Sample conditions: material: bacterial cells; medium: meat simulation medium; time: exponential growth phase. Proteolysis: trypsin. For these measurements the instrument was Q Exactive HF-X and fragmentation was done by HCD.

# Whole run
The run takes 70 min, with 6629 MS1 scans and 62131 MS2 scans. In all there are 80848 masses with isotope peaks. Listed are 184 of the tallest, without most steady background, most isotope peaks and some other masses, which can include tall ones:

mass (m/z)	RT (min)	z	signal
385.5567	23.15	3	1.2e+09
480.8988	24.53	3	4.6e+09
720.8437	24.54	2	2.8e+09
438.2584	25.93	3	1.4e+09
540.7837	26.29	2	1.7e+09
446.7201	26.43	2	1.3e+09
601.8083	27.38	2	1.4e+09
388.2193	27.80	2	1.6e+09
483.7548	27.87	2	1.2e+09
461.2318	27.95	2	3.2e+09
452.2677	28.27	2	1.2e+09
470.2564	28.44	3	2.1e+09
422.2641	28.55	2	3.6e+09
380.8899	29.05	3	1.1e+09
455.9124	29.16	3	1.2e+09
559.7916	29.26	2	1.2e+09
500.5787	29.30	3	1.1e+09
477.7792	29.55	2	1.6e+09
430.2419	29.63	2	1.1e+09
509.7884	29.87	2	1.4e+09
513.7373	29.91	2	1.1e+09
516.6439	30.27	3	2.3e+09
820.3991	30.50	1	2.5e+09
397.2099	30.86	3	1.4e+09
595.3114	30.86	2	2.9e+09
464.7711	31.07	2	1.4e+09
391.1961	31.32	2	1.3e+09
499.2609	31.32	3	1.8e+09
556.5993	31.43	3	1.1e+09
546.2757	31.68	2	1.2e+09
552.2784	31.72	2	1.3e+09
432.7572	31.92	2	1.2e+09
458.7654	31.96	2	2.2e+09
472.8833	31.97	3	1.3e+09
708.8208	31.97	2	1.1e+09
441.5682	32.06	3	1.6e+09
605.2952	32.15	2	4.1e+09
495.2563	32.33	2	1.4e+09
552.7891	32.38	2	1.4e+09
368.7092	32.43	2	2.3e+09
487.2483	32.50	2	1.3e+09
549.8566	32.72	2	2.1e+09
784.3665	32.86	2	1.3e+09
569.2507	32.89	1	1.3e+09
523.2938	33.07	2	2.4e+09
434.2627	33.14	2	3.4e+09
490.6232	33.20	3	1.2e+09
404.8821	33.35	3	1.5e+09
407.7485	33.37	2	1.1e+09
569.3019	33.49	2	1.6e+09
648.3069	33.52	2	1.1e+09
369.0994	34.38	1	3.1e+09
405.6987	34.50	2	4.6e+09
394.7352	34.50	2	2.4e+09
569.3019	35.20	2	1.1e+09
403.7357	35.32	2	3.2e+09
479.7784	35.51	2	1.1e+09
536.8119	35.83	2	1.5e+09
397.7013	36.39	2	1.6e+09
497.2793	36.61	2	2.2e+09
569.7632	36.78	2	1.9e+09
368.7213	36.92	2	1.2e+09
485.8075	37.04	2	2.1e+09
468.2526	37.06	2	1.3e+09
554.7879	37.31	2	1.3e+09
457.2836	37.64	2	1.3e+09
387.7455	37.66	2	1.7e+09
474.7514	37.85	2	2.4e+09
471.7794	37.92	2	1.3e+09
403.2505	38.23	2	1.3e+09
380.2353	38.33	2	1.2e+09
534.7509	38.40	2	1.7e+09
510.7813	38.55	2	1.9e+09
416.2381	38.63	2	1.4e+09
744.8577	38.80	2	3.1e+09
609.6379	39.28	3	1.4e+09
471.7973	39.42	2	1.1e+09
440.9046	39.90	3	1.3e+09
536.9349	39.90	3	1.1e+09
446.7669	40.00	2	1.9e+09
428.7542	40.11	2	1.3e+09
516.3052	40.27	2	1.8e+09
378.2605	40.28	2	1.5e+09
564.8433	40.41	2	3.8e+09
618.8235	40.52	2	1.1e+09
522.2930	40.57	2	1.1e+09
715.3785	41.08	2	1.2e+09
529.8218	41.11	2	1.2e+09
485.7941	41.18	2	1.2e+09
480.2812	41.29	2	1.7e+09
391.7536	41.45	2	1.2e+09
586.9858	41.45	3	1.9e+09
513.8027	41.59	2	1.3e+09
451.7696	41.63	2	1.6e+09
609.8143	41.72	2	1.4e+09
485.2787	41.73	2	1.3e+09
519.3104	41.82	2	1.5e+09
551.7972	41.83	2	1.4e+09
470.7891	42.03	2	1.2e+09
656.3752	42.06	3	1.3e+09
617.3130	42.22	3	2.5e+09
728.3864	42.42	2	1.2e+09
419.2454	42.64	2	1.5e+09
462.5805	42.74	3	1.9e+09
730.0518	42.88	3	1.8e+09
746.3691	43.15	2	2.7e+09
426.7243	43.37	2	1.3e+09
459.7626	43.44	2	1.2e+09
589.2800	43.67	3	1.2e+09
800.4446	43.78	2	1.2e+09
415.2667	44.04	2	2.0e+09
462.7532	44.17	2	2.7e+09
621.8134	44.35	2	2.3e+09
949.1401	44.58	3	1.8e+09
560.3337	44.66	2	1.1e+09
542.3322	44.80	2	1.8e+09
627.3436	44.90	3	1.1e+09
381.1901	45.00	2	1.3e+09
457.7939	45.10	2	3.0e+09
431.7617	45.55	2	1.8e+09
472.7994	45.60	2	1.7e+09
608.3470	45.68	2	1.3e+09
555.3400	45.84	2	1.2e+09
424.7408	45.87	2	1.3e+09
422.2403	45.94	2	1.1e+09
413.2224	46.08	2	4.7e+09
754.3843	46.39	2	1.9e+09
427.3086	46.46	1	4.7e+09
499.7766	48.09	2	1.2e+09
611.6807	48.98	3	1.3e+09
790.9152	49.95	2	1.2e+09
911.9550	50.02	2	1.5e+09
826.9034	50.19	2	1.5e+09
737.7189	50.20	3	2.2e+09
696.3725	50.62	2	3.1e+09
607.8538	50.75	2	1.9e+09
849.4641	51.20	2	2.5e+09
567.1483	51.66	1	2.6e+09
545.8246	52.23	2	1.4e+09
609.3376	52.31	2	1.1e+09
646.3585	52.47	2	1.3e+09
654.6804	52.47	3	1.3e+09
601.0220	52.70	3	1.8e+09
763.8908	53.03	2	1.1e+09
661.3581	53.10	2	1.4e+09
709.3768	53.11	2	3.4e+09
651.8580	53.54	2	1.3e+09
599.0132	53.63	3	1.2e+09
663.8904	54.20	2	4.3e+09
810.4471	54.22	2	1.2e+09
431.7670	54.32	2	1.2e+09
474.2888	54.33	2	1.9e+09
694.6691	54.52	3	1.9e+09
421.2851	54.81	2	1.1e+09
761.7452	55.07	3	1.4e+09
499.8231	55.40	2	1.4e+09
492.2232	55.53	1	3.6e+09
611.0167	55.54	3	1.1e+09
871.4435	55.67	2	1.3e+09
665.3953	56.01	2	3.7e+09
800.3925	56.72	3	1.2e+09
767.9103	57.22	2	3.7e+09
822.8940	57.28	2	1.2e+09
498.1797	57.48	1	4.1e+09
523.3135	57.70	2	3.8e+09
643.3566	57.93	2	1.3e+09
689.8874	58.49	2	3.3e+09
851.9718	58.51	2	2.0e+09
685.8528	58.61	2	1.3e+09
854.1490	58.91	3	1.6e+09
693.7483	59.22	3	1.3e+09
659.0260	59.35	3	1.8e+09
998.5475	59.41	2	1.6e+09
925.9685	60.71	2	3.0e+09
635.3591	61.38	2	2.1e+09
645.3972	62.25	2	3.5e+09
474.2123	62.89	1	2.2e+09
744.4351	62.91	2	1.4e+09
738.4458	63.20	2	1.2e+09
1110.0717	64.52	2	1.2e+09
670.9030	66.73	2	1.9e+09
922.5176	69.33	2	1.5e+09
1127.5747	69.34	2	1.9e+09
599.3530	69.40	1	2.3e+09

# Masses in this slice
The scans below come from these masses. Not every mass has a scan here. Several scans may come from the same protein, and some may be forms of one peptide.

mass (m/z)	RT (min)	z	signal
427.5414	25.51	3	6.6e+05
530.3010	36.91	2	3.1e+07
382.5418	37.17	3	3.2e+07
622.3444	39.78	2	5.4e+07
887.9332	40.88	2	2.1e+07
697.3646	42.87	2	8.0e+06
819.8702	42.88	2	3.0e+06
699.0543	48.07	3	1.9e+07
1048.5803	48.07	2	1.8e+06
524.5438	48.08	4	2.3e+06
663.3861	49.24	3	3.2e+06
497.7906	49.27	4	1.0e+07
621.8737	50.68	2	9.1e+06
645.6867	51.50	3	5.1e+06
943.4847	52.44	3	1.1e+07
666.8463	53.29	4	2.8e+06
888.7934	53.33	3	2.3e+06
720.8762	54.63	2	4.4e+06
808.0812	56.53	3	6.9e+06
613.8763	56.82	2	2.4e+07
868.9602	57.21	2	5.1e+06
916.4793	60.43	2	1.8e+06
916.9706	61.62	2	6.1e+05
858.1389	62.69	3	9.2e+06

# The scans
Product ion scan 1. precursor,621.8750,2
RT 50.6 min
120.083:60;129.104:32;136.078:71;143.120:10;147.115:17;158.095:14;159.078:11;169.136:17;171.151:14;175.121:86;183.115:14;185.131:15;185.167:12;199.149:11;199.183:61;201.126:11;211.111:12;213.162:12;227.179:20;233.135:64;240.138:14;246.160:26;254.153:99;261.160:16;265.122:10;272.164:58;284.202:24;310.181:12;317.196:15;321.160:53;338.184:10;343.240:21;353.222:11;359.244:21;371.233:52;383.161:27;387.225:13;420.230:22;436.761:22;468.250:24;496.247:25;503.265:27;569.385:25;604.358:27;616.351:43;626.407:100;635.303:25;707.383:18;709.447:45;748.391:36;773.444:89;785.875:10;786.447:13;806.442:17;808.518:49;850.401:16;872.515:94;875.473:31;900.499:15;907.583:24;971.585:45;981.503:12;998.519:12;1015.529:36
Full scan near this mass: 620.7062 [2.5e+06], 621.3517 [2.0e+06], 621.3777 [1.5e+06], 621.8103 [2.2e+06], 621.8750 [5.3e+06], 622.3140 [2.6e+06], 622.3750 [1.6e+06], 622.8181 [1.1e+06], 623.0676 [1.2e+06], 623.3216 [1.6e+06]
Matches:
* ASIVVM(ox)GPLLAR (confidence 99%)
Protein: UDP-N-acetylglucosamine 1-carboxyvinyltransferase (murA, A0AAW9JLJ6)
Annotated peaks: [(175.12, "y1"), (246.16, "y2"), (359.24, "y3"), (569.39, "y5"), (626.41, "y6"), (773.44, "y7"), (387.23, "y7²⁺"), (872.52, "y8"), (436.76, "y8²⁺"), (971.59, "y9"), (159.08, "b2"), (272.16, "b3"), (371.23, "b4"), (158.10, "y1-NH3"), (709.45, "y7-CH4SO"), (808.52, "y8-CH4SO"), (907.58, "y9-CH4SO"), (254.15, "b3-H2O"), (353.22, "b4-H2O"), (343.24, "a4")]
Another precursor seems to contribute: LLDNGLLADAAR [z=2] - b2 227.18, y3 317.20, y5 503.27, y6 616.35, y9 900.50, y10 1015.53

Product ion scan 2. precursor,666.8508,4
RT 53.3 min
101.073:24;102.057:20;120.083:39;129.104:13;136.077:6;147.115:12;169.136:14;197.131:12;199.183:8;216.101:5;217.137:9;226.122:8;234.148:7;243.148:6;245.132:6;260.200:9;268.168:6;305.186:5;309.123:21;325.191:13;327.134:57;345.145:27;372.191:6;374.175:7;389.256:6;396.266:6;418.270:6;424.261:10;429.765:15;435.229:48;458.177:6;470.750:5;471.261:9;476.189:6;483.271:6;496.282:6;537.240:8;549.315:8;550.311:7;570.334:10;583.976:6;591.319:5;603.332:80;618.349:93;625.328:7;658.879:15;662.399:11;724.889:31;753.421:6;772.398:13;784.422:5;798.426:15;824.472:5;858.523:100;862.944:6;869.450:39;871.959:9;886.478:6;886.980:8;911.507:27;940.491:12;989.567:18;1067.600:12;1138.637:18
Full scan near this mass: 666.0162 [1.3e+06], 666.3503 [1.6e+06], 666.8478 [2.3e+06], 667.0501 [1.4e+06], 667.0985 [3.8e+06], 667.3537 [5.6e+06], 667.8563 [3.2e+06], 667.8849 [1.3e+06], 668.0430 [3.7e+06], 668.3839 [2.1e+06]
Matches:
* NKEVVVNATHELNFEAPFEYVSK (confidence 99%)
Protein: UDP-N-acetylglucosamine 1-carboxyvinyltransferase (murA, A0AAW9JLJ6)
Annotated peaks: [(147.12, "y1"), (234.15, "y2"), (496.28, "y4"), (625.33, "y5"), (772.40, "y6"), (869.45, "y7"), (435.23, "y7²⁺"), (940.49, "y8"), (470.75, "y8²⁺"), (243.15, "b2"), (372.19, "b3"), (471.26, "b4"), (570.33, "b5"), (724.89, "b13²⁺"), (798.43, "b14²⁺"), (862.94, "b15²⁺"), (129.10, "y1-H2O"), (226.12, "b2-NH3"), (374.18, "int PFE"), (537.24, "int PFEY"), (102.06, "imm E"), (120.08, "imm F"), (136.08, "imm Y")]

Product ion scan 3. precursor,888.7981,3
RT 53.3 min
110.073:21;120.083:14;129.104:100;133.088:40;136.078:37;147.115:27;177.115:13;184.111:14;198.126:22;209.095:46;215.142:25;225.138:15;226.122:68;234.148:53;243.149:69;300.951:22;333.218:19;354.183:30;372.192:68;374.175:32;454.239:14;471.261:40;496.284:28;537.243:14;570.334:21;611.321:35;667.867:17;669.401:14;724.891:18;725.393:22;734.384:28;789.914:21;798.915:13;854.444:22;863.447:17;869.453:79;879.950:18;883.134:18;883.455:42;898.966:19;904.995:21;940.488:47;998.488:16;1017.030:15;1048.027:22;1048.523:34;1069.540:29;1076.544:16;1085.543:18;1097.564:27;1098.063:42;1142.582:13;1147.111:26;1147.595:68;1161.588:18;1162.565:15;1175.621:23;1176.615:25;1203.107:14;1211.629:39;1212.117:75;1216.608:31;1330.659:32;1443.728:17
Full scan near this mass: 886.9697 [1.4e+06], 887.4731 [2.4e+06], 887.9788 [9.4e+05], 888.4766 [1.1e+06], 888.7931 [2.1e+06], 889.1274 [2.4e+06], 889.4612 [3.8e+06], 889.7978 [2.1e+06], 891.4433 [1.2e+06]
The same neutral mass as scan 2, at another charge and at about the same time. The peaks in common include scan 2's b4, b5, b13²⁺, y1, y2, y4, y7 and y8.
Matches:
* NKEVVVNATHELNFEAPFEYVSK (confidence 99%)
Protein: UDP-N-acetylglucosamine 1-carboxyvinyltransferase (murA, A0AAW9JLJ6)
Annotated peaks: [(147.12, "y1"), (234.15, "y2"), (333.22, "y3"), (496.28, "y4"), (869.45, "y7"), (940.49, "y8"), (1069.54, "y9"), (1216.61, "y10"), (1330.66, "y11"), (1443.73, "y12"), (998.49, "y17²⁺"), (1048.03, "y18²⁺"), (1097.56, "y19²⁺"), (1211.63, "y21²⁺"), (243.15, "b2"), (372.19, "b3"), (471.26, "b4"), (570.33, "b5"), (669.40, "b6"), (611.32, "b11²⁺"), (667.87, "b12²⁺"), (724.89, "b13²⁺"), (129.10, "y1-H2O"), (1203.11, "y21-NH3²⁺"), (225.14, "b2-H2O"), (226.12, "b2-NH3"), (354.18, "b3-H2O"), (454.24, "b4-NH3"), (789.91, "b14-NH3²⁺"), (1076.54, "b19-NH3²⁺"), (374.18, "int PFE"), (537.24, "int PFEY"), (110.07, "imm H"), (120.08, "imm F"), (136.08, "imm Y"), (725.39, "b13²⁺+i"), (1048.52, "y18²⁺+i"), (1098.06, "y19²⁺+i")]

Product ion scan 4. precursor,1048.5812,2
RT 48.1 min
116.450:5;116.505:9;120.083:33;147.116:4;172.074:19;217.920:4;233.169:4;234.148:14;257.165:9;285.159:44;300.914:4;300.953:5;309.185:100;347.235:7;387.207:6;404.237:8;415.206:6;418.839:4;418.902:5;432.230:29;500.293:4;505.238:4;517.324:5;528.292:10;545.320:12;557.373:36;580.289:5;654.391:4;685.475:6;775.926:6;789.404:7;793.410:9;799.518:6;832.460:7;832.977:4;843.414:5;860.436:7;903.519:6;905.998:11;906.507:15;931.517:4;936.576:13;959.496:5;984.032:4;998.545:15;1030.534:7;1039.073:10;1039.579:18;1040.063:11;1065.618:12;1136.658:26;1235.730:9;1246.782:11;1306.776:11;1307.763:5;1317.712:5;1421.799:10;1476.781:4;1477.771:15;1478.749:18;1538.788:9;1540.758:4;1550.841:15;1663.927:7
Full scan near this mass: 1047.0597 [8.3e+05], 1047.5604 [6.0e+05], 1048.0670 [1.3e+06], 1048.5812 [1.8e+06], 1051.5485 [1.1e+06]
Matches:
* GNIFIEDAVAEHNKPLISK at M+1 (confidence 99%)
Protein: UDP-N-acetylglucosamine 1-carboxyvinyltransferase (murA, A0AAW9JLJ6)
Annotated peaks: [(147.12, "y1"), (234.15, "y2"), (347.24, "y3"), (557.37, "y5"), (685.48, "y6"), (799.52, "y7"), (936.58, "y8"), (1065.62, "y9"), (1136.66, "y10"), (1235.73, "y11"), (1306.78, "y12"), (1421.80, "y13"), (1550.84, "y14"), (775.93, "y14²⁺"), (1663.93, "y15"), (832.46, "y15²⁺"), (906.00, "y16²⁺"), (172.07, "b2"), (285.16, "b3"), (432.23, "b4"), (545.32, "b5"), (860.44, "b8"), (959.50, "b9"), (1030.53, "b10"), (1538.79, "b14"), (931.52, "b17²⁺"), (415.21, "b4-NH3"), (528.29, "b5-NH3"), (257.17, "a3"), (404.24, "a4"), (517.32, "a5"), (1039.07, "precursor-H2O²⁺"), (505.24, "int FIED"), (120.08, "imm F"), (906.51, "y16²⁺+i"), (1039.58, "precursor-H2O²⁺+i")]

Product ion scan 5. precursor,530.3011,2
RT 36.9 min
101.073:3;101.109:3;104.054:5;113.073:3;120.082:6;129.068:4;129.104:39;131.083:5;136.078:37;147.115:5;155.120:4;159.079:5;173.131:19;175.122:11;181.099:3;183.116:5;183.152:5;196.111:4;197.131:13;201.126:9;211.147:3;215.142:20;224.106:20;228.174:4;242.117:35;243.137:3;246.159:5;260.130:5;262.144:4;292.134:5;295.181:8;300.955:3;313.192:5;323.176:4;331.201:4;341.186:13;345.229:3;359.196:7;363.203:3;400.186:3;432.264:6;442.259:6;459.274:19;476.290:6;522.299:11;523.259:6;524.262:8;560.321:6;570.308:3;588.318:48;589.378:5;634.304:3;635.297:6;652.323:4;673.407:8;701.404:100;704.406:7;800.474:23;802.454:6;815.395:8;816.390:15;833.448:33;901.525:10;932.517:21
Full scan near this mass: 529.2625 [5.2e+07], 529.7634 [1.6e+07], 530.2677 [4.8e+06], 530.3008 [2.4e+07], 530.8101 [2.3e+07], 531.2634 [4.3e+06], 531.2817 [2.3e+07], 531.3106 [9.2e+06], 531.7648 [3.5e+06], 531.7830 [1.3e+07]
Matches:
* GTTVIENVAR (confidence 99%)
Protein: UDP-N-acetylglucosamine 1-carboxyvinyltransferase (murA, A0AAW9JLJ6)
Annotated peaks: [(175.12, "y1"), (246.16, "y2"), (345.23, "y3"), (459.27, "y4"), (588.32, "y5"), (701.40, "y6"), (800.47, "y7"), (901.53, "y8"), (159.08, "b2"), (260.13, "b3"), (359.20, "b4"), (570.31, "y5-H2O"), (442.26, "y8-H2O²⁺"), (242.12, "b3-H2O"), (341.19, "b4-H2O"), (131.08, "a2"), (331.20, "a4"), (173.13, "int TV-CO"), (183.12, "int TV-H2O"), (201.13, "int TV"), (215.14, "int IE-CO"), (243.14, "int IE")]
Another precursor seems to contribute: AGMELQGTVR [z=2] - b2 129.07, y4 432.26, y5 560.32, y6 673.41, y7 802.45

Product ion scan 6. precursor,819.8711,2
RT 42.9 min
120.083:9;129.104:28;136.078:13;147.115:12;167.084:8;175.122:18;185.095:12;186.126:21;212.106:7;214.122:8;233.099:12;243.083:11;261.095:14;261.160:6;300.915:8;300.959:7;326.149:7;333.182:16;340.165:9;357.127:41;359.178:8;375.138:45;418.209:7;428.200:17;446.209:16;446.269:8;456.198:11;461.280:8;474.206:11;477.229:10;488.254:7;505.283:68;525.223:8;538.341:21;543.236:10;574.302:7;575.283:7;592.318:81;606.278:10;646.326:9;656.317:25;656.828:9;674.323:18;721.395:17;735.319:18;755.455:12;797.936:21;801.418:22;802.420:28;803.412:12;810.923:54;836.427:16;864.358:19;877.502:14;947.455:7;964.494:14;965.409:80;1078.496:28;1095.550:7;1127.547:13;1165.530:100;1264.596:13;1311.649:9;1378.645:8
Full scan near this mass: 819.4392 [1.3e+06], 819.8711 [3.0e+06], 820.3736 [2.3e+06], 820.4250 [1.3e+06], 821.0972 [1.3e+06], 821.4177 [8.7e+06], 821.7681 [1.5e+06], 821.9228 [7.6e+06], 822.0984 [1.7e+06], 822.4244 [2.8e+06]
Matches:
* EMNVSITEEENGMR (confidence 99%)
Protein: UDP-N-acetylglucosamine 1-carboxyvinyltransferase (murA, A0AAW9JLJ6)
Annotated peaks: [(175.12, "y1"), (477.23, "y4"), (606.28, "y5"), (735.32, "y6"), (864.36, "y7"), (965.41, "y8"), (1078.50, "y9"), (1165.53, "y10"), (1264.60, "y11"), (1378.65, "y12"), (261.10, "b2"), (375.14, "b3"), (474.21, "b4"), (674.32, "b6"), (243.08, "b2-H2O"), (357.13, "b3-H2O"), (456.20, "b4-H2O"), (543.24, "b5-H2O"), (656.32, "b6-H2O"), (233.10, "a2"), (446.21, "a4"), (646.33, "a6"), (186.13, "int NV-CO"), (214.12, "int NV")]

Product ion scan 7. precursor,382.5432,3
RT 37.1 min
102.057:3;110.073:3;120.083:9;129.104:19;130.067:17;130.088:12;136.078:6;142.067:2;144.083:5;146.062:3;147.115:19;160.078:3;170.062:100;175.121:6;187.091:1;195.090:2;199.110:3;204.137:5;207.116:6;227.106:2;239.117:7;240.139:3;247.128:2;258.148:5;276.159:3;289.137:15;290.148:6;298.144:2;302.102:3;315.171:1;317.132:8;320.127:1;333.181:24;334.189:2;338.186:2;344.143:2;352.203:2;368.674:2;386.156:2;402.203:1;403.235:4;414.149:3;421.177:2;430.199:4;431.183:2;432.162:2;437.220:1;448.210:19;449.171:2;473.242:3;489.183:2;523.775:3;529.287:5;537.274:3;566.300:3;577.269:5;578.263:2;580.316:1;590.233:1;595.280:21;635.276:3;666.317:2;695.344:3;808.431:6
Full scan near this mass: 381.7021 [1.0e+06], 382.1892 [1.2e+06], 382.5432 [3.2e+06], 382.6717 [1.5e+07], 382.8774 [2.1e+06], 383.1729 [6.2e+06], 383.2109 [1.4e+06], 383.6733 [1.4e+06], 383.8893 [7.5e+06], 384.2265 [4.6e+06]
Matches:
* VTHLEYLDR (confidence 90%)
Protein: UDP-N-acetylglucosamine 1-carboxyvinyltransferase (murA, A0AAW9JLJ6)
Annotated peaks: [(175.12, "y1"), (290.15, "y2"), (403.24, "y3"), (566.30, "y4"), (695.34, "y5"), (808.43, "y6"), (523.78, "y8²⁺"), (338.19, "b3"), (580.32, "b5"), (102.06, "imm E"), (110.07, "imm H"), (136.08, "imm Y")]

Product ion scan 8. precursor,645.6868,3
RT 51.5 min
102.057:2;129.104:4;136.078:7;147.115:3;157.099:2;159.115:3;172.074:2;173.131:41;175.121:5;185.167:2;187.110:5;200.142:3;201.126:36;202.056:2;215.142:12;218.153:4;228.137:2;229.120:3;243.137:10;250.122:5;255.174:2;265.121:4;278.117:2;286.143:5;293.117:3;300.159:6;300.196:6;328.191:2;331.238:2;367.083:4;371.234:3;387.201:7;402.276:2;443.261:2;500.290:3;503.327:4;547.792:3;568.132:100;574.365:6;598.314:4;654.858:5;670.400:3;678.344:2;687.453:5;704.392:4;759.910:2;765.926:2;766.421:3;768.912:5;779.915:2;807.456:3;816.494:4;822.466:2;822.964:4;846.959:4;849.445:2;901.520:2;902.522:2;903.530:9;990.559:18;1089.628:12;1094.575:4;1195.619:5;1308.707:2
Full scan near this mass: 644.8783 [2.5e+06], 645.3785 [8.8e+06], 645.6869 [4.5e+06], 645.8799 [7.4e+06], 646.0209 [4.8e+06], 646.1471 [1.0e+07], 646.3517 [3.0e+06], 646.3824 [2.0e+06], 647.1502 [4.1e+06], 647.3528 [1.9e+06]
Matches:
* IEGVEVLTGTEHGIIPDR (confidence 99%)
Protein: UDP-N-acetylglucosamine 1-carboxyvinyltransferase (murA, A0AAW9JLJ6)
Annotated peaks: [(175.12, "y1"), (387.20, "y3"), (500.29, "y4"), (670.40, "y6"), (807.46, "y7"), (1094.58, "y10"), (547.79, "y10²⁺"), (1195.62, "y11"), (598.31, "y11²⁺"), (1308.71, "y12"), (654.86, "y12²⁺"), (704.39, "y13²⁺"), (768.91, "y14²⁺"), (846.96, "y16²⁺"), (243.14, "b2"), (300.16, "b3"), (759.91, "y14-H2O²⁺"), (765.93, "b15-H2O²⁺"), (215.14, "a2"), (286.14, "int EGV"), (328.19, "int VEV"), (371.23, "int VLTG"), (102.06, "imm E"), (766.42, "b15-H2O²⁺+i")]
Another precursor seems to contribute: SIVSSELATAIAK [z=2] - y1 147.12, b2 201.13, y2 218.15, b3 300.20, y3 331.24, y4 402.28, y5 503.33, y6 574.37, y7 687.45, y8 816.49, y9 903.53, y10 990.56, y11 1089.63

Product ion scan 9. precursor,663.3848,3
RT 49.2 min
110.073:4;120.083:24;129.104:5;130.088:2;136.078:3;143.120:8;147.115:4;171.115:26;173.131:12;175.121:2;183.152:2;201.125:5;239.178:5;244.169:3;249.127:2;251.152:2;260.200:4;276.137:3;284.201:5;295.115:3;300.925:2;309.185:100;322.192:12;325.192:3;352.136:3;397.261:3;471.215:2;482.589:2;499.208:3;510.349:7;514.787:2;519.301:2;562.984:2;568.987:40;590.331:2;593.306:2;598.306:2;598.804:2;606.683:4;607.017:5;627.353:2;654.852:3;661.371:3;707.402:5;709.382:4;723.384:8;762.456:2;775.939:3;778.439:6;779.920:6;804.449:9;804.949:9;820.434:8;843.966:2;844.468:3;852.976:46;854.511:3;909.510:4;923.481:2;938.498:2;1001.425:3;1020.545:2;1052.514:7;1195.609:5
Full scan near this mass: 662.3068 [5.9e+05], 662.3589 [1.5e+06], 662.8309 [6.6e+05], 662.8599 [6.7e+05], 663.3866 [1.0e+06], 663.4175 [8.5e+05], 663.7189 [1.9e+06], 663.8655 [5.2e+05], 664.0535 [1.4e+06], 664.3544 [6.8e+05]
Matches:
* VALPGGC(cam)AIGTRPIDLHLK (confidence 90%)
Protein: UDP-N-acetylglucosamine 1-carboxyvinyltransferase (murA, A0AAW9JLJ6)
Annotated peaks: [(147.12, "y1"), (260.20, "y2"), (397.26, "y3"), (510.35, "y4"), (775.94, "y14²⁺"), (804.45, "y15²⁺"), (852.98, "y16²⁺"), (568.99, "y16³⁺"), (909.51, "y17²⁺"), (606.68, "y17³⁺"), (171.12, "b2"), (284.20, "b3"), (129.10, "y1-H2O"), (130.09, "y1-NH3"), (843.97, "y16-H2O²⁺"), (844.47, "y16-NH3²⁺"), (143.12, "a2"), (325.19, "int LPGG"), (110.07, "imm H"), (607.02, "y17³⁺+i"), (804.95, "y15²⁺+i")]

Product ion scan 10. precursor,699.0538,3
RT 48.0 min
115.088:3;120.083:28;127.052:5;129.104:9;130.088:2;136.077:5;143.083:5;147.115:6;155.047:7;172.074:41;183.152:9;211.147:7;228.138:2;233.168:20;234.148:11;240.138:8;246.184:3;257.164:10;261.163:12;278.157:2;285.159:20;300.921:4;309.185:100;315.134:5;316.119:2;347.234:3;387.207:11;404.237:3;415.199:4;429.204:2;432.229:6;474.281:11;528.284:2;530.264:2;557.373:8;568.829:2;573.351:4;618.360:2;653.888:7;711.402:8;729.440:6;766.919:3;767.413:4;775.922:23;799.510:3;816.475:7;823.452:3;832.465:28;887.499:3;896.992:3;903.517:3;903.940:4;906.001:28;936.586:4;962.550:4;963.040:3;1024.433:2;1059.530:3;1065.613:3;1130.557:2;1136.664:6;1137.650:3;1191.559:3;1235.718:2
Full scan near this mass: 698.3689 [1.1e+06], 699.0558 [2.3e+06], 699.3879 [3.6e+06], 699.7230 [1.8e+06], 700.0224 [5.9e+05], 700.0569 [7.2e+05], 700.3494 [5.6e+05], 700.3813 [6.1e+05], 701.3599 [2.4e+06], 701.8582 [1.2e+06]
Matches:
* GNIFIEDAVAEHNKPLISK (confidence 99%)
Protein: UDP-N-acetylglucosamine 1-carboxyvinyltransferase (murA, A0AAW9JLJ6)
Annotated peaks: [(147.12, "y1"), (234.15, "y2"), (347.23, "y3"), (557.37, "y5"), (799.51, "y7"), (1065.61, "y9"), (1136.66, "y10"), (568.83, "y10²⁺"), (1235.72, "y11"), (653.89, "y12²⁺"), (711.40, "y13²⁺"), (775.92, "y14²⁺"), (832.47, "y15²⁺"), (906.00, "y16²⁺"), (962.55, "y17²⁺"), (172.07, "b2"), (285.16, "b3"), (432.23, "b4"), (129.10, "y1-H2O"), (130.09, "y1-NH3"), (766.92, "y14-H2O²⁺"), (767.41, "y14-NH3²⁺"), (823.45, "y15-H2O²⁺"), (896.99, "y16-H2O²⁺"), (155.05, "b2-NH3"), (415.20, "b4-NH3"), (528.28, "b5-NH3"), (257.16, "a3"), (404.24, "a4"), (183.15, "int PL-CO"), (211.15, "int PL"), (228.14, "int NI"), (233.17, "int IF-CO"), (261.16, "int IF"), (316.12, "int EDA"), (429.20, "int IEDA"), (120.08, "imm F")]

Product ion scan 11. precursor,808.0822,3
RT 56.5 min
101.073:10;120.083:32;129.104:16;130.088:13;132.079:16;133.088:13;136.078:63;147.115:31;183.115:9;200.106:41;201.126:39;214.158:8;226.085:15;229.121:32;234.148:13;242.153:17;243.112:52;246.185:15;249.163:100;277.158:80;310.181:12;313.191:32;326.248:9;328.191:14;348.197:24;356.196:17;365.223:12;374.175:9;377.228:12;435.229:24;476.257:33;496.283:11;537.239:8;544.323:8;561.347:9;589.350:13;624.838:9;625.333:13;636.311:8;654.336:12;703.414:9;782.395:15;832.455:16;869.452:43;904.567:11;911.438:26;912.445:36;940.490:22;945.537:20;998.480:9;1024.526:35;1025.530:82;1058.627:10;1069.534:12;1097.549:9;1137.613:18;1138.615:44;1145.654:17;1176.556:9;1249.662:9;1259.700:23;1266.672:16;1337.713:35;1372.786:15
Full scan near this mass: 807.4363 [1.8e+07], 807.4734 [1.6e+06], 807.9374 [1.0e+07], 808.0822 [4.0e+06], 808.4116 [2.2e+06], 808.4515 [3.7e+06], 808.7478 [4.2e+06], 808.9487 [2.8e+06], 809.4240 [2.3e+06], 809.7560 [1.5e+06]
Compared with scan 3, the neutral mass is about 242.15 Da lighter. Shared peaks include scan 3's y1, y2, y4, y7, y8, y9, y17²⁺ and y19²⁺. Moved by the same mass: that scan's b5 to 328.19 (b3 here).
Matches:
* EVVVNATHELNFEAPFEYVSK (confidence 90%)
Protein: UDP-N-acetylglucosamine 1-carboxyvinyltransferase (murA, A0AAW9JLJ6)
Annotated peaks: [(147.12, "y1"), (234.15, "y2"), (496.28, "y4"), (625.33, "y5"), (869.45, "y7"), (435.23, "y7²⁺"), (940.49, "y8"), (1069.53, "y9"), (998.48, "y17²⁺"), (1097.55, "y19²⁺"), (229.12, "b2"), (328.19, "b3"), (129.10, "y1-H2O"), (130.09, "y1-NH3"), (310.18, "b3-H2O"), (201.13, "a2"), (313.19, "int VVN"), (374.18, "int PFE"), (537.24, "int PFEY"), (636.31, "int PFEYV"), (120.08, "imm F"), (136.08, "imm Y")]
Another precursor seems to contribute: YLAQILEQNYMVK [z=2] - y2 246.19, b2 277.16, b3 348.20, y3 377.23, b4 476.26, y5 654.34, y6 782.40, y7 911.44, y8 1024.53, y9 1137.61

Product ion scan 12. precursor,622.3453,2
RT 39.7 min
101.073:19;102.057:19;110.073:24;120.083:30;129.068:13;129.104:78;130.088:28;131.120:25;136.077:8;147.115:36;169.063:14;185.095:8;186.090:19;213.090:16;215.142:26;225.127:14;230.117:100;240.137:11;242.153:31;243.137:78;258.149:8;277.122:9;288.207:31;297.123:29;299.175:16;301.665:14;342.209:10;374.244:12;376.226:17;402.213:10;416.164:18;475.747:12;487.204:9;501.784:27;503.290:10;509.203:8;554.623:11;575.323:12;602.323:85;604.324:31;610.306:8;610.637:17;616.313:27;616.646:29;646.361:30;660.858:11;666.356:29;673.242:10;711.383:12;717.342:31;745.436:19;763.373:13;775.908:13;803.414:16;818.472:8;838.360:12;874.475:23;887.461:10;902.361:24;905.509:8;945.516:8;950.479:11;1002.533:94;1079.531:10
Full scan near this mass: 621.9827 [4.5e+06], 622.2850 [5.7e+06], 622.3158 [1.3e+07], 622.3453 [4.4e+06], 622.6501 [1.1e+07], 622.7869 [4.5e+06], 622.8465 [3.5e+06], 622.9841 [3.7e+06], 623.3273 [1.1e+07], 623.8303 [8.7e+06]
Matches:
* LQGAEVAATDLR (confidence 99%)
Protein: UDP-N-acetylglucosamine 1-carboxyvinyltransferase (murA, A0AAW9JLJ6)
Annotated peaks: [(288.21, "y2"), (575.32, "y5"), (646.36, "y6"), (745.44, "y7"), (874.48, "y8"), (945.52, "y9"), (1002.53, "y10"), (242.15, "b2"), (299.18, "b3"), (225.13, "b2-NH3"), (101.07, "imm Q"), (102.06, "imm E")]
Another precursor seems to contribute: EGQETLKEFHYEGGIK [z=3] - y1 147.12, y4 374.24, y5 503.29, y6 666.36, y7 803.41, y9 1079.53

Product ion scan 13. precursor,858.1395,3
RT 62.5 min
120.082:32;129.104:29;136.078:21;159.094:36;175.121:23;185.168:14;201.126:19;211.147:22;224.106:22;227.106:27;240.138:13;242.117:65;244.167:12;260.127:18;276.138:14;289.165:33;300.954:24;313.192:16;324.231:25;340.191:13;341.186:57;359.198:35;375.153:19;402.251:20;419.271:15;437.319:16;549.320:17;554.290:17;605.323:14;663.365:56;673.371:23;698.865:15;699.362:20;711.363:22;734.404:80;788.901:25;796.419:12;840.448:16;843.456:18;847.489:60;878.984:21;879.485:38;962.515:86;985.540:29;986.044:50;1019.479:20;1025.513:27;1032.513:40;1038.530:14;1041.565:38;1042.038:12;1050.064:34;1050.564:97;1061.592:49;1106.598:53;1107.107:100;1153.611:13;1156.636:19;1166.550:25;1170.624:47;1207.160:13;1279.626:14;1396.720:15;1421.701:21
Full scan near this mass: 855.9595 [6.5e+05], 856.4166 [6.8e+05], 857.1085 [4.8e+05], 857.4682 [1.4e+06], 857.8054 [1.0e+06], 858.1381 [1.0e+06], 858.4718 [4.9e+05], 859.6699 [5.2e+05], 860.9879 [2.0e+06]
Matches:
* GTTVIENVAREPEIVDLANFLNR at M+2 (confidence 99%)
Protein: UDP-N-acetylglucosamine 1-carboxyvinyltransferase (murA, A0AAW9JLJ6)
Annotated peaks: [(175.12, "y1"), (289.17, "y2"), (402.25, "y3"), (549.32, "y4"), (663.37, "y5"), (734.40, "y6"), (847.49, "y7"), (962.52, "y8"), (1061.59, "y9"), (843.46, "y14²⁺"), (878.98, "y15²⁺"), (985.54, "y17²⁺"), (1050.06, "y18²⁺"), (1106.60, "y19²⁺"), (260.13, "b3"), (359.20, "b4"), (1170.62, "b11"), (1396.72, "b13"), (698.87, "b13²⁺"), (242.12, "b3-H2O"), (341.19, "b4-H2O"), (796.42, "b8-H2O"), (1153.61, "b11-NH3"), (201.13, "int TV"), (227.11, "int EP"), (340.19, "int PEI"), (554.29, "int PEIVD"), (120.08, "imm F"), (699.36, "b13²⁺+i"), (879.49, "y15²⁺+i"), (986.04, "y17²⁺+i"), (1050.56, "y18²⁺+i"), (1107.11, "y19²⁺+i")]

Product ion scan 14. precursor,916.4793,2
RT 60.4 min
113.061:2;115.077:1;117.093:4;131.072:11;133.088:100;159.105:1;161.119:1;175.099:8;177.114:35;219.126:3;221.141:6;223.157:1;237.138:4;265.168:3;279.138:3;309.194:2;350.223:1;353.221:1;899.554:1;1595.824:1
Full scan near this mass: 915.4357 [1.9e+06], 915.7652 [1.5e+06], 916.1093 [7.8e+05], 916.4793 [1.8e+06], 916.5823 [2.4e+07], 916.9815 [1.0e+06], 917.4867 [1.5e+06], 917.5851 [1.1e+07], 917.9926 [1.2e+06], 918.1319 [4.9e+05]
Matches:
* VHIENGFIEAFADELK (confidence 60%)
Protein: UDP-N-acetylglucosamine 1-carboxyvinyltransferase (murA, A0AAW9JLJ6), if the peptide is right
Annotated peaks: [(1595.82, "y14"), (237.14, "b2"), (350.22, "b3"), (219.13, "b2-H2O")]

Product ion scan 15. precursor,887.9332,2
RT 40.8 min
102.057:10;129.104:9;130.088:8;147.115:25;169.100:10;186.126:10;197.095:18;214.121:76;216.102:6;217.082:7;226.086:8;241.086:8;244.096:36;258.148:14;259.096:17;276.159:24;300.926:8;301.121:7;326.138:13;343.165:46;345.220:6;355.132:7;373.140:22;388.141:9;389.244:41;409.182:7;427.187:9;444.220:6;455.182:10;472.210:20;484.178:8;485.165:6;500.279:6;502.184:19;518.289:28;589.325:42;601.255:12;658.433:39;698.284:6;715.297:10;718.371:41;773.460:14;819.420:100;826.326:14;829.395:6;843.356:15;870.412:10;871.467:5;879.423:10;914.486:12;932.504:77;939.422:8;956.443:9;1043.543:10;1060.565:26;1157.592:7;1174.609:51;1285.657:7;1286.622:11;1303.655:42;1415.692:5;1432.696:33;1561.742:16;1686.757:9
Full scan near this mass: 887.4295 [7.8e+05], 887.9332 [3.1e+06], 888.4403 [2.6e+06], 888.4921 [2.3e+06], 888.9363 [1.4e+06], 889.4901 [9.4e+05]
Matches:
* VNEEENQLTEAELEK (confidence 99%)
Protein: UDP-N-acetylglucosamine 1-carboxyvinyltransferase (murA, A0AAW9JLJ6)
Annotated peaks: [(147.12, "y1"), (276.16, "y2"), (389.24, "y3"), (518.29, "y4"), (589.33, "y5"), (718.37, "y6"), (819.42, "y7"), (932.50, "y8"), (1060.57, "y9"), (1174.61, "y10"), (1303.66, "y11"), (1432.70, "y12"), (1561.74, "y13"), (214.12, "b2"), (343.17, "b3"), (472.21, "b4"), (601.26, "b5"), (715.30, "b6"), (843.36, "b7"), (956.44, "b8"), (129.10, "y1-H2O"), (130.09, "y1-NH3"), (258.15, "y2-H2O"), (500.28, "y4-H2O"), (914.49, "y8-H2O"), (1043.54, "y9-NH3"), (1157.59, "y10-NH3"), (1286.62, "y11-NH3"), (829.40, "y14-H2O²⁺"), (197.10, "b2-NH3"), (326.14, "b3-NH3"), (455.18, "b4-NH3"), (826.33, "b7-NH3"), (939.42, "b8-NH3"), (186.13, "a2"), (879.42, "precursor-NH3²⁺"), (216.10, "int NE-CO"), (226.09, "int NE-H2O"), (241.09, "int EE-H2O"), (244.10, "int NE"), (259.10, "int EE"), (355.13, "int NEE-H2O"), (373.14, "int NEE"), (388.14, "int EEE"), (502.18, "int NEEE"), (102.06, "imm E")]

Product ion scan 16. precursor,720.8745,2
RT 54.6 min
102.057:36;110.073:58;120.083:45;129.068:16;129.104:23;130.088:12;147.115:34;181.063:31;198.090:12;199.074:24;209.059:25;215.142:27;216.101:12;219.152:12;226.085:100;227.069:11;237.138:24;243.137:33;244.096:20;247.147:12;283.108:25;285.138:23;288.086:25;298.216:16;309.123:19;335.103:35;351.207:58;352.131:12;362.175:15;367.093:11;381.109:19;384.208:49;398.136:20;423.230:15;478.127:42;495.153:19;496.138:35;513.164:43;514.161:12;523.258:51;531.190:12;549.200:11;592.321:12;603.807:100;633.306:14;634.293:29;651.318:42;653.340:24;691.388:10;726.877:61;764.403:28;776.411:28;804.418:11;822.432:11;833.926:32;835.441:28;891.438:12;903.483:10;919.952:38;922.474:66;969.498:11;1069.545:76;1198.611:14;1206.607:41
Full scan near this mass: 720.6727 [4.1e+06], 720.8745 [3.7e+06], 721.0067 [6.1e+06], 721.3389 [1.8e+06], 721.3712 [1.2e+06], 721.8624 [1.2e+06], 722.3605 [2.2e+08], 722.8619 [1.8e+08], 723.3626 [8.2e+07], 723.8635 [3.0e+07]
Matches:
* IEAGTFMVAAAMTK (confidence 90%)
Protein: UDP-N-acetylglucosamine 1-carboxyvinyltransferase (murA, A0AAW9JLJ6)
Annotated peaks: [(147.12, "y1"), (592.32, "y6"), (691.39, "y7"), (822.43, "y8"), (969.50, "y9"), (1198.61, "y12"), (243.14, "b2"), (129.10, "y1-H2O"), (130.09, "y1-NH3"), (362.18, "y3-NH3"), (804.42, "y8-H2O"), (215.14, "a2"), (102.06, "imm E"), (120.08, "imm F")]

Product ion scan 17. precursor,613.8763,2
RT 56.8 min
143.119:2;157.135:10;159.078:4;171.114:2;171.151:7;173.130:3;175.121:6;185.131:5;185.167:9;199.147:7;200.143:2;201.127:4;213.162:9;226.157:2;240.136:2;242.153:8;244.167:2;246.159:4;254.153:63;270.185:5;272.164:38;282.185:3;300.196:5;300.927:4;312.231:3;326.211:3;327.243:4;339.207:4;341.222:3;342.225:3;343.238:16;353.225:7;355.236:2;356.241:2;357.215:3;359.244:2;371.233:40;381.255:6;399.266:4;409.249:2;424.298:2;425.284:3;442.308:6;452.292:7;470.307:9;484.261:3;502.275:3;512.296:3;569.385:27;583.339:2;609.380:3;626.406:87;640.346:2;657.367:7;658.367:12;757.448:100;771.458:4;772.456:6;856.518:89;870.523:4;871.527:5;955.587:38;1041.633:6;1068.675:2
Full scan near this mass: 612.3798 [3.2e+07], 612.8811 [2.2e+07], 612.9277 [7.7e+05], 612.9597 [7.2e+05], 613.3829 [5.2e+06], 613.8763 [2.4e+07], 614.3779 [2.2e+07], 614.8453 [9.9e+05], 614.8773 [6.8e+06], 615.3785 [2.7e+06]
Relative to scan 1, this peptide measures about 16.00 Da lighter. Recurring here: that scan's b2, b3, b4, y1, y2, y3, y5 and y6. Shifted by that mass: that scan's y7 to 757.45, y8 to 856.52, y9 to 955.59.
Matches:
* ASIVVMGPLLAR (confidence 99%)
Protein: UDP-N-acetylglucosamine 1-carboxyvinyltransferase (murA, A0AAW9JLJ6)
Annotated peaks: [(175.12, "y1"), (246.16, "y2"), (359.24, "y3"), (569.39, "y5"), (626.41, "y6"), (757.45, "y7"), (856.52, "y8"), (955.59, "y9"), (1068.68, "y10"), (159.08, "b2"), (272.16, "b3"), (371.23, "b4"), (470.31, "b5"), (658.37, "b7"), (609.38, "y6-NH3"), (254.15, "b3-H2O"), (353.23, "b4-H2O"), (452.29, "b5-H2O"), (583.34, "b6-H2O"), (244.17, "a3"), (343.24, "a4"), (442.31, "a5"), (157.14, "int LA-CO"), (171.15, "int VV-CO"), (173.13, "int SI-CO"), (185.13, "int LA"), (185.17, "int IV-CO"), (199.15, "int VV"), (201.13, "int SI"), (213.16, "int IV"), (282.19, "int SIV-H2O"), (300.20, "int SIV"), (312.23, "int IVV"), (381.26, "int GPLL"), (399.27, "int SIVV")]

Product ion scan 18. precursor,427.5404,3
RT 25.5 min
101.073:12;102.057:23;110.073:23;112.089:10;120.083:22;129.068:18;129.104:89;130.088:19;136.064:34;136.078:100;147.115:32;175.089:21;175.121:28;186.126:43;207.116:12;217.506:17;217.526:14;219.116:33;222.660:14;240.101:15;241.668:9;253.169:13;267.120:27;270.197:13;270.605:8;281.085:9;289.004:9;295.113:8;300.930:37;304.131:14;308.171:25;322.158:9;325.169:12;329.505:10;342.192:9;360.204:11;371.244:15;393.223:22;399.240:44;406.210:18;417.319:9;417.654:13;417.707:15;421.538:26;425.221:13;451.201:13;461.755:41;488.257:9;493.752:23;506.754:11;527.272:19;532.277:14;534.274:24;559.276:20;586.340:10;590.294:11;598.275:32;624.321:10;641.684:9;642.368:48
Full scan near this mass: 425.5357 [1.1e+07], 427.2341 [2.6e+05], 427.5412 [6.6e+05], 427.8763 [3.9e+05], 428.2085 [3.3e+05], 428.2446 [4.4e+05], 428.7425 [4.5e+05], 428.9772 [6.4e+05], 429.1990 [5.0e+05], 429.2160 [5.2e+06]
Matches:
* YMHM(ox)EELRR (confidence 65%)
Protein: UDP-N-acetylglucosamine 1-carboxyvinyltransferase (murA, A0AAW9JLJ6), if the peptide is right
Annotated peaks: [(175.12, "y1"), (222.66, "y3²⁺"), (425.22, "y6²⁺"), (493.75, "y7²⁺"), (329.51, "y7³⁺"), (559.28, "y8²⁺"), (295.11, "b2"), (393.22, "y6-CH4SO²⁺"), (461.76, "y7-CH4SO²⁺"), (527.27, "y8-CH4SO²⁺"), (267.12, "a2"), (421.54, "precursor-H2O³⁺"), (399.24, "int ELR"), (102.06, "imm E"), (110.07, "imm H"), (112.09, "imm R-NH3"), (136.08, "imm Y")]

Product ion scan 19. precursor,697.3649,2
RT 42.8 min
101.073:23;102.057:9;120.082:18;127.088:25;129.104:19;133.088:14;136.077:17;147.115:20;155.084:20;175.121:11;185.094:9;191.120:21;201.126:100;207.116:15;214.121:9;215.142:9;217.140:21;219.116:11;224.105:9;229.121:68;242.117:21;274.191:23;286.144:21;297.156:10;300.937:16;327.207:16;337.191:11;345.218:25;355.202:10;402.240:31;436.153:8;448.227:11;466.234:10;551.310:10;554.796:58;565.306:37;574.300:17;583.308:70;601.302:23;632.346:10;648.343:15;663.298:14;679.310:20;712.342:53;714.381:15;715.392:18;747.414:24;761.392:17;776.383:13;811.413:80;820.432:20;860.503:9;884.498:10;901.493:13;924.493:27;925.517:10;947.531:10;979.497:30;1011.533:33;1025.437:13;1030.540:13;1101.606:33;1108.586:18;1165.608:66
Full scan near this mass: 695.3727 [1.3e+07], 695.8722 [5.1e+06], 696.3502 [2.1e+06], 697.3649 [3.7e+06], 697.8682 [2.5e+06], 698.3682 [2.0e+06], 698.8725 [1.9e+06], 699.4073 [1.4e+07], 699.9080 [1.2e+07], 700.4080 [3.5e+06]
Matches:
* VEGPSLVM(ox)YGPTK (confidence 99%)
Protein: UDP-N-acetylglucosamine 1-carboxyvinyltransferase (murA, A0AAW9JLJ6)
Annotated peaks: [(147.12, "y1"), (345.22, "y3"), (402.24, "y4"), (565.31, "y5"), (712.34, "y6"), (811.41, "y7"), (924.49, "y8"), (1011.53, "y9"), (1108.59, "y10"), (554.80, "y10²⁺"), (1165.61, "y11"), (229.12, "b2"), (286.14, "b3"), (129.10, "y1-H2O"), (327.21, "y3-H2O"), (648.34, "y6-CH4SO"), (747.41, "y7-CH4SO"), (860.50, "y8-CH4SO"), (947.53, "y9-CH4SO"), (1101.61, "y11-CH4SO"), (574.30, "y11-H2O²⁺"), (201.13, "a2"), (127.09, "int GP-CO"), (155.08, "int GP"), (185.09, "int PS"), (224.11, "int GPS-H2O"), (242.12, "int GPS"), (355.20, "int GPSL"), (102.06, "imm E"), (136.08, "imm Y")]

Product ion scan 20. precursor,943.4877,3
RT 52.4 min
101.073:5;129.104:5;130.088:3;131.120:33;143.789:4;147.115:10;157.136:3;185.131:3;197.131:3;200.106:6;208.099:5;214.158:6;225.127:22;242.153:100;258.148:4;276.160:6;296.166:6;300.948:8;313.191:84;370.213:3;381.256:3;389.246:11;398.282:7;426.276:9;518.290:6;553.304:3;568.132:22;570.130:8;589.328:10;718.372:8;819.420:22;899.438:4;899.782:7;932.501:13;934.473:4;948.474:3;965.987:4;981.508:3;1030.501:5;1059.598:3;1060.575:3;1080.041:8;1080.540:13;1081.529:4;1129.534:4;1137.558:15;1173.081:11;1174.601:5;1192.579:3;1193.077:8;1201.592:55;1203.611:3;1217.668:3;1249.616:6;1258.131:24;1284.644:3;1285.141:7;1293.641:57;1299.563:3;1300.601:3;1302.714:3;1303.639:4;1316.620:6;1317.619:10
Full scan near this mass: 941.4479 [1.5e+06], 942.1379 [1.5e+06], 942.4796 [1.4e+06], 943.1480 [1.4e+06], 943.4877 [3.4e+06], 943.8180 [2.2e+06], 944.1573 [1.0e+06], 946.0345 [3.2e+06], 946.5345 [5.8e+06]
Matches:
* LQALGADVERVNEEENQLTEAELEK at M+1 (confidence 99%)
Protein: UDP-N-acetylglucosamine 1-carboxyvinyltransferase (murA, A0AAW9JLJ6)
Annotated peaks: [(147.12, "y1"), (276.16, "y2"), (389.25, "y3"), (518.29, "y4"), (589.33, "y5"), (718.37, "y6"), (819.42, "y7"), (932.50, "y8"), (1060.58, "y9"), (1174.60, "y10"), (965.99, "y16²⁺"), (1030.50, "y17²⁺"), (1080.04, "y18²⁺"), (1137.56, "y19²⁺"), (1173.08, "y20²⁺"), (1201.59, "y21²⁺"), (1258.13, "y22²⁺"), (1293.64, "y23²⁺"), (242.15, "b2"), (313.19, "b3"), (426.28, "b4"), (948.47, "b17²⁺"), (129.10, "y1-H2O"), (130.09, "y1-NH3"), (258.15, "y2-H2O"), (1192.58, "y21-H2O²⁺"), (1193.08, "y21-NH3²⁺"), (1249.62, "y22-NH3²⁺"), (1284.64, "y23-H2O²⁺"), (1285.14, "y23-NH3²⁺"), (225.13, "b2-NH3"), (296.17, "b3-NH3"), (214.16, "a2"), (398.28, "a4"), (157.14, "int AL-CO"), (185.13, "int AL"), (200.11, "int QA"), (370.21, "int QALG"), (101.07, "imm Q"), (1080.54, "y18²⁺+i")]

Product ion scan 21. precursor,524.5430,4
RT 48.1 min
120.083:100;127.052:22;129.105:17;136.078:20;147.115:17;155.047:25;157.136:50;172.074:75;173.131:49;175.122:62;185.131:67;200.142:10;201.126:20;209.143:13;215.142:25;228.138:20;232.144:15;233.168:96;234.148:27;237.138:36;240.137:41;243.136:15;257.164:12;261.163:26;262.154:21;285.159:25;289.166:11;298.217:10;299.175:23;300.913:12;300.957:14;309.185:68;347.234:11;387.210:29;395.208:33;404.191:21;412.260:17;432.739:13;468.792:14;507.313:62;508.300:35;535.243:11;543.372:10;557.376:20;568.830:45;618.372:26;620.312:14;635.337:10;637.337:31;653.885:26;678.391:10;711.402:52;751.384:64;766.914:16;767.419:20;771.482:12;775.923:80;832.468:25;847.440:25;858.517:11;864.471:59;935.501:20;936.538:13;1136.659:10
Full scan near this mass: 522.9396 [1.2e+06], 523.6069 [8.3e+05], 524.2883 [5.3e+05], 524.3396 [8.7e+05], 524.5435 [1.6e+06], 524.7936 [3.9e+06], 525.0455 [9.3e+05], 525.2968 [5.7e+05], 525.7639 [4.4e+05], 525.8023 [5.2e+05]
Same neutral mass as scan 10, in a different charge state and at about the same time. The peaks in common include that scan's y3, y5, y10, y10²⁺, y12²⁺, y13²⁺, y14²⁺ and y15²⁺.
Matches:
* GNIFIEDAVAEHNKPLISK (confidence 99%)
Protein: UDP-N-acetylglucosamine 1-carboxyvinyltransferase (murA, A0AAW9JLJ6)
Annotated peaks: [(147.12, "y1"), (234.15, "y2"), (347.23, "y3"), (557.38, "y5"), (468.79, "y8²⁺"), (1136.66, "y10"), (568.83, "y10²⁺"), (618.37, "y11²⁺"), (653.89, "y12²⁺"), (711.40, "y13²⁺"), (775.92, "y14²⁺"), (832.47, "y15²⁺"), (172.07, "b2"), (285.16, "b3"), (129.11, "y1-H2O"), (766.91, "y14-H2O²⁺"), (155.05, "b2-NH3"), (257.16, "a3"), (120.08, "imm F"), (767.42, "y14-H2O²⁺+i")]

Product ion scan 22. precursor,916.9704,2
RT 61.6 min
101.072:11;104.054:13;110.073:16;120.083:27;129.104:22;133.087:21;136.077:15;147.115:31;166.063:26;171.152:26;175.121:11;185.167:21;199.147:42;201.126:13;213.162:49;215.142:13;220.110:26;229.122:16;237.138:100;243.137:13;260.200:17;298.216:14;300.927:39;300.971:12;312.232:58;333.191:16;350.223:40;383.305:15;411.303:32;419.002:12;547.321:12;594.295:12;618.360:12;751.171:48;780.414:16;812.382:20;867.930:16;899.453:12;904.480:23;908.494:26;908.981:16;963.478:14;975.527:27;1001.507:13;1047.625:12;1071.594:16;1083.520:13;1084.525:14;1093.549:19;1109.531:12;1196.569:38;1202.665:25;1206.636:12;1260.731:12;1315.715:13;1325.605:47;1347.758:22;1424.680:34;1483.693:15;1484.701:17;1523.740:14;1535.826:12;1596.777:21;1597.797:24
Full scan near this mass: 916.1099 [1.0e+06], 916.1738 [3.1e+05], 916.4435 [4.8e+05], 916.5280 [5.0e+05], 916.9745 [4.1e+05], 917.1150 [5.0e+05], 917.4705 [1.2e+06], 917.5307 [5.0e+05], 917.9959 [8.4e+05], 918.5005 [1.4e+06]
Matches:
* VHIEN(deam)GFIEAFADELK (confidence 60%)
Protein: UDP-N-acetylglucosamine 1-carboxyvinyltransferase (murA, A0AAW9JLJ6), if the peptide is right
Annotated peaks: [(147.12, "y1"), (260.20, "y2"), (1483.69, "y13"), (1596.78, "y14"), (237.14, "b2"), (350.22, "b3"), (594.30, "b5"), (129.10, "y1-H2O"), (1093.55, "b10-H2O"), (110.07, "imm H"), (120.08, "imm F"), (1484.70, "y13+i")]

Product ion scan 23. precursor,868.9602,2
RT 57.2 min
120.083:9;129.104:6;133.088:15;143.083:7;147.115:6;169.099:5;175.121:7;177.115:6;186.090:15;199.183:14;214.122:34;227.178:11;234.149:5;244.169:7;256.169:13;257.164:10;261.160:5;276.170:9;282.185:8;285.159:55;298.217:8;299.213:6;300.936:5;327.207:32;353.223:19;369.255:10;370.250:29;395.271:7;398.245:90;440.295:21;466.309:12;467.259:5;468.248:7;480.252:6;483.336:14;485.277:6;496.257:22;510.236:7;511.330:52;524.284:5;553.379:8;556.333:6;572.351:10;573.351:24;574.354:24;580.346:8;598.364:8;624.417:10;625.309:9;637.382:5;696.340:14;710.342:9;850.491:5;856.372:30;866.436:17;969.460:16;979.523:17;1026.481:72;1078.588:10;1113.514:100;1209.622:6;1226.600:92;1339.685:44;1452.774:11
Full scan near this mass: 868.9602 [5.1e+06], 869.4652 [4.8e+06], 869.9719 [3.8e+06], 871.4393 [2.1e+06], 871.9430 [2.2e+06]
Matches:
* AAAALILSGLC(cam)AEGYTR (confidence 90%)
Protein: UDP-N-acetylglucosamine 1-carboxyvinyltransferase (murA, A0AAW9JLJ6)
Annotated peaks: [(175.12, "y1"), (276.17, "y2"), (496.26, "y4"), (696.34, "y6"), (856.37, "y7"), (969.46, "y8"), (1026.48, "y9"), (1113.51, "y10"), (1226.60, "y11"), (1339.69, "y12"), (1452.77, "y13"), (143.08, "b2"), (214.12, "b3"), (285.16, "b4"), (398.25, "b5"), (511.33, "b6"), (624.42, "b7"), (257.16, "a4"), (370.25, "a5"), (483.34, "a6"), (199.18, "int LI-CO"), (227.18, "int LI"), (256.17, "int AAL"), (298.22, "int ALI"), (327.21, "int AAAL"), (369.26, "int AALI")]
Another precursor seems to contribute: ANLNNMVIGVTEGFEK [z=2] - y1 147.12, b2 186.09, y4 480.25, y6 710.34, y8 866.44, y9 979.52, y10 1078.59

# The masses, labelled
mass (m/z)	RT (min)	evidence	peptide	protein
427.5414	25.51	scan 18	YMHM(ox)EELRR (uncertain)	murA, if the peptide is right
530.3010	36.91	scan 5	GTTVIENVAR	murA
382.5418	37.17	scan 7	VTHLEYLDR	murA
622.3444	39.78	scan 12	LQGAEVAATDLR	murA
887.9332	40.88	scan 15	VNEEENQLTEAELEK	murA
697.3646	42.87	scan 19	VEGPSLVM(ox)YGPTK	murA
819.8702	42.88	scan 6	EMNVSITEEENGMR	murA
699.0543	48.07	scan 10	GNIFIEDAVAEHNKPLISK	murA
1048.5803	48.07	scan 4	GNIFIEDAVAEHNKPLISK at M+1	murA
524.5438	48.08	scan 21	GNIFIEDAVAEHNKPLISK	murA
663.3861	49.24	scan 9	VALPGGC(cam)AIGTRPIDLHLK	murA
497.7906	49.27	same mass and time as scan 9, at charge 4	VALPGGC(cam)AIGTRPIDLHLK	murA
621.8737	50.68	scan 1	ASIVVM(ox)GPLLAR	murA
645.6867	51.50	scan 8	IEGVEVLTGTEHGIIPDR	murA
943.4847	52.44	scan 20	LQALGADVERVNEEENQLTEAELEK at M+1	murA
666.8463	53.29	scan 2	NKEVVVNATHELNFEAPFEYVSK	murA
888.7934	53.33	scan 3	NKEVVVNATHELNFEAPFEYVSK	murA
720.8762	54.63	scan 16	IEAGTFMVAAAMTK	murA
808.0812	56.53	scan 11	EVVVNATHELNFEAPFEYVSK	murA
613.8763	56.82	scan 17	ASIVVMGPLLAR	murA
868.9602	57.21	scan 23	AAAALILSGLC(cam)AEGYTR	murA
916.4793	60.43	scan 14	VHIENGFIEAFADELK (uncertain)	murA, if the peptide is right
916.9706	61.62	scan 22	VHIEN(deam)GFIEAFADELK (uncertain)	murA, if the peptide is right
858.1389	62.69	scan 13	GTTVIENVAREPEIVDLANFLNR at M+2	murA

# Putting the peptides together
- Scans 1, 2, 3, 4, 5, 6, 7, 8, 9, 10, 11, 12, 13, 15, 16, 17, 19, 20, 21 and 23: 16 peptides of UDP-N-acetylglucosamine 1-carboxyvinyltransferase (murA, A0AAW9JLJ6). These scans cover residues 71-93, 96-107, 113-131, 181-203, 218-268, 271-284, 349-399 and 408-432 of its 435 residues. Scans 14, 18 and 22 may belong here too.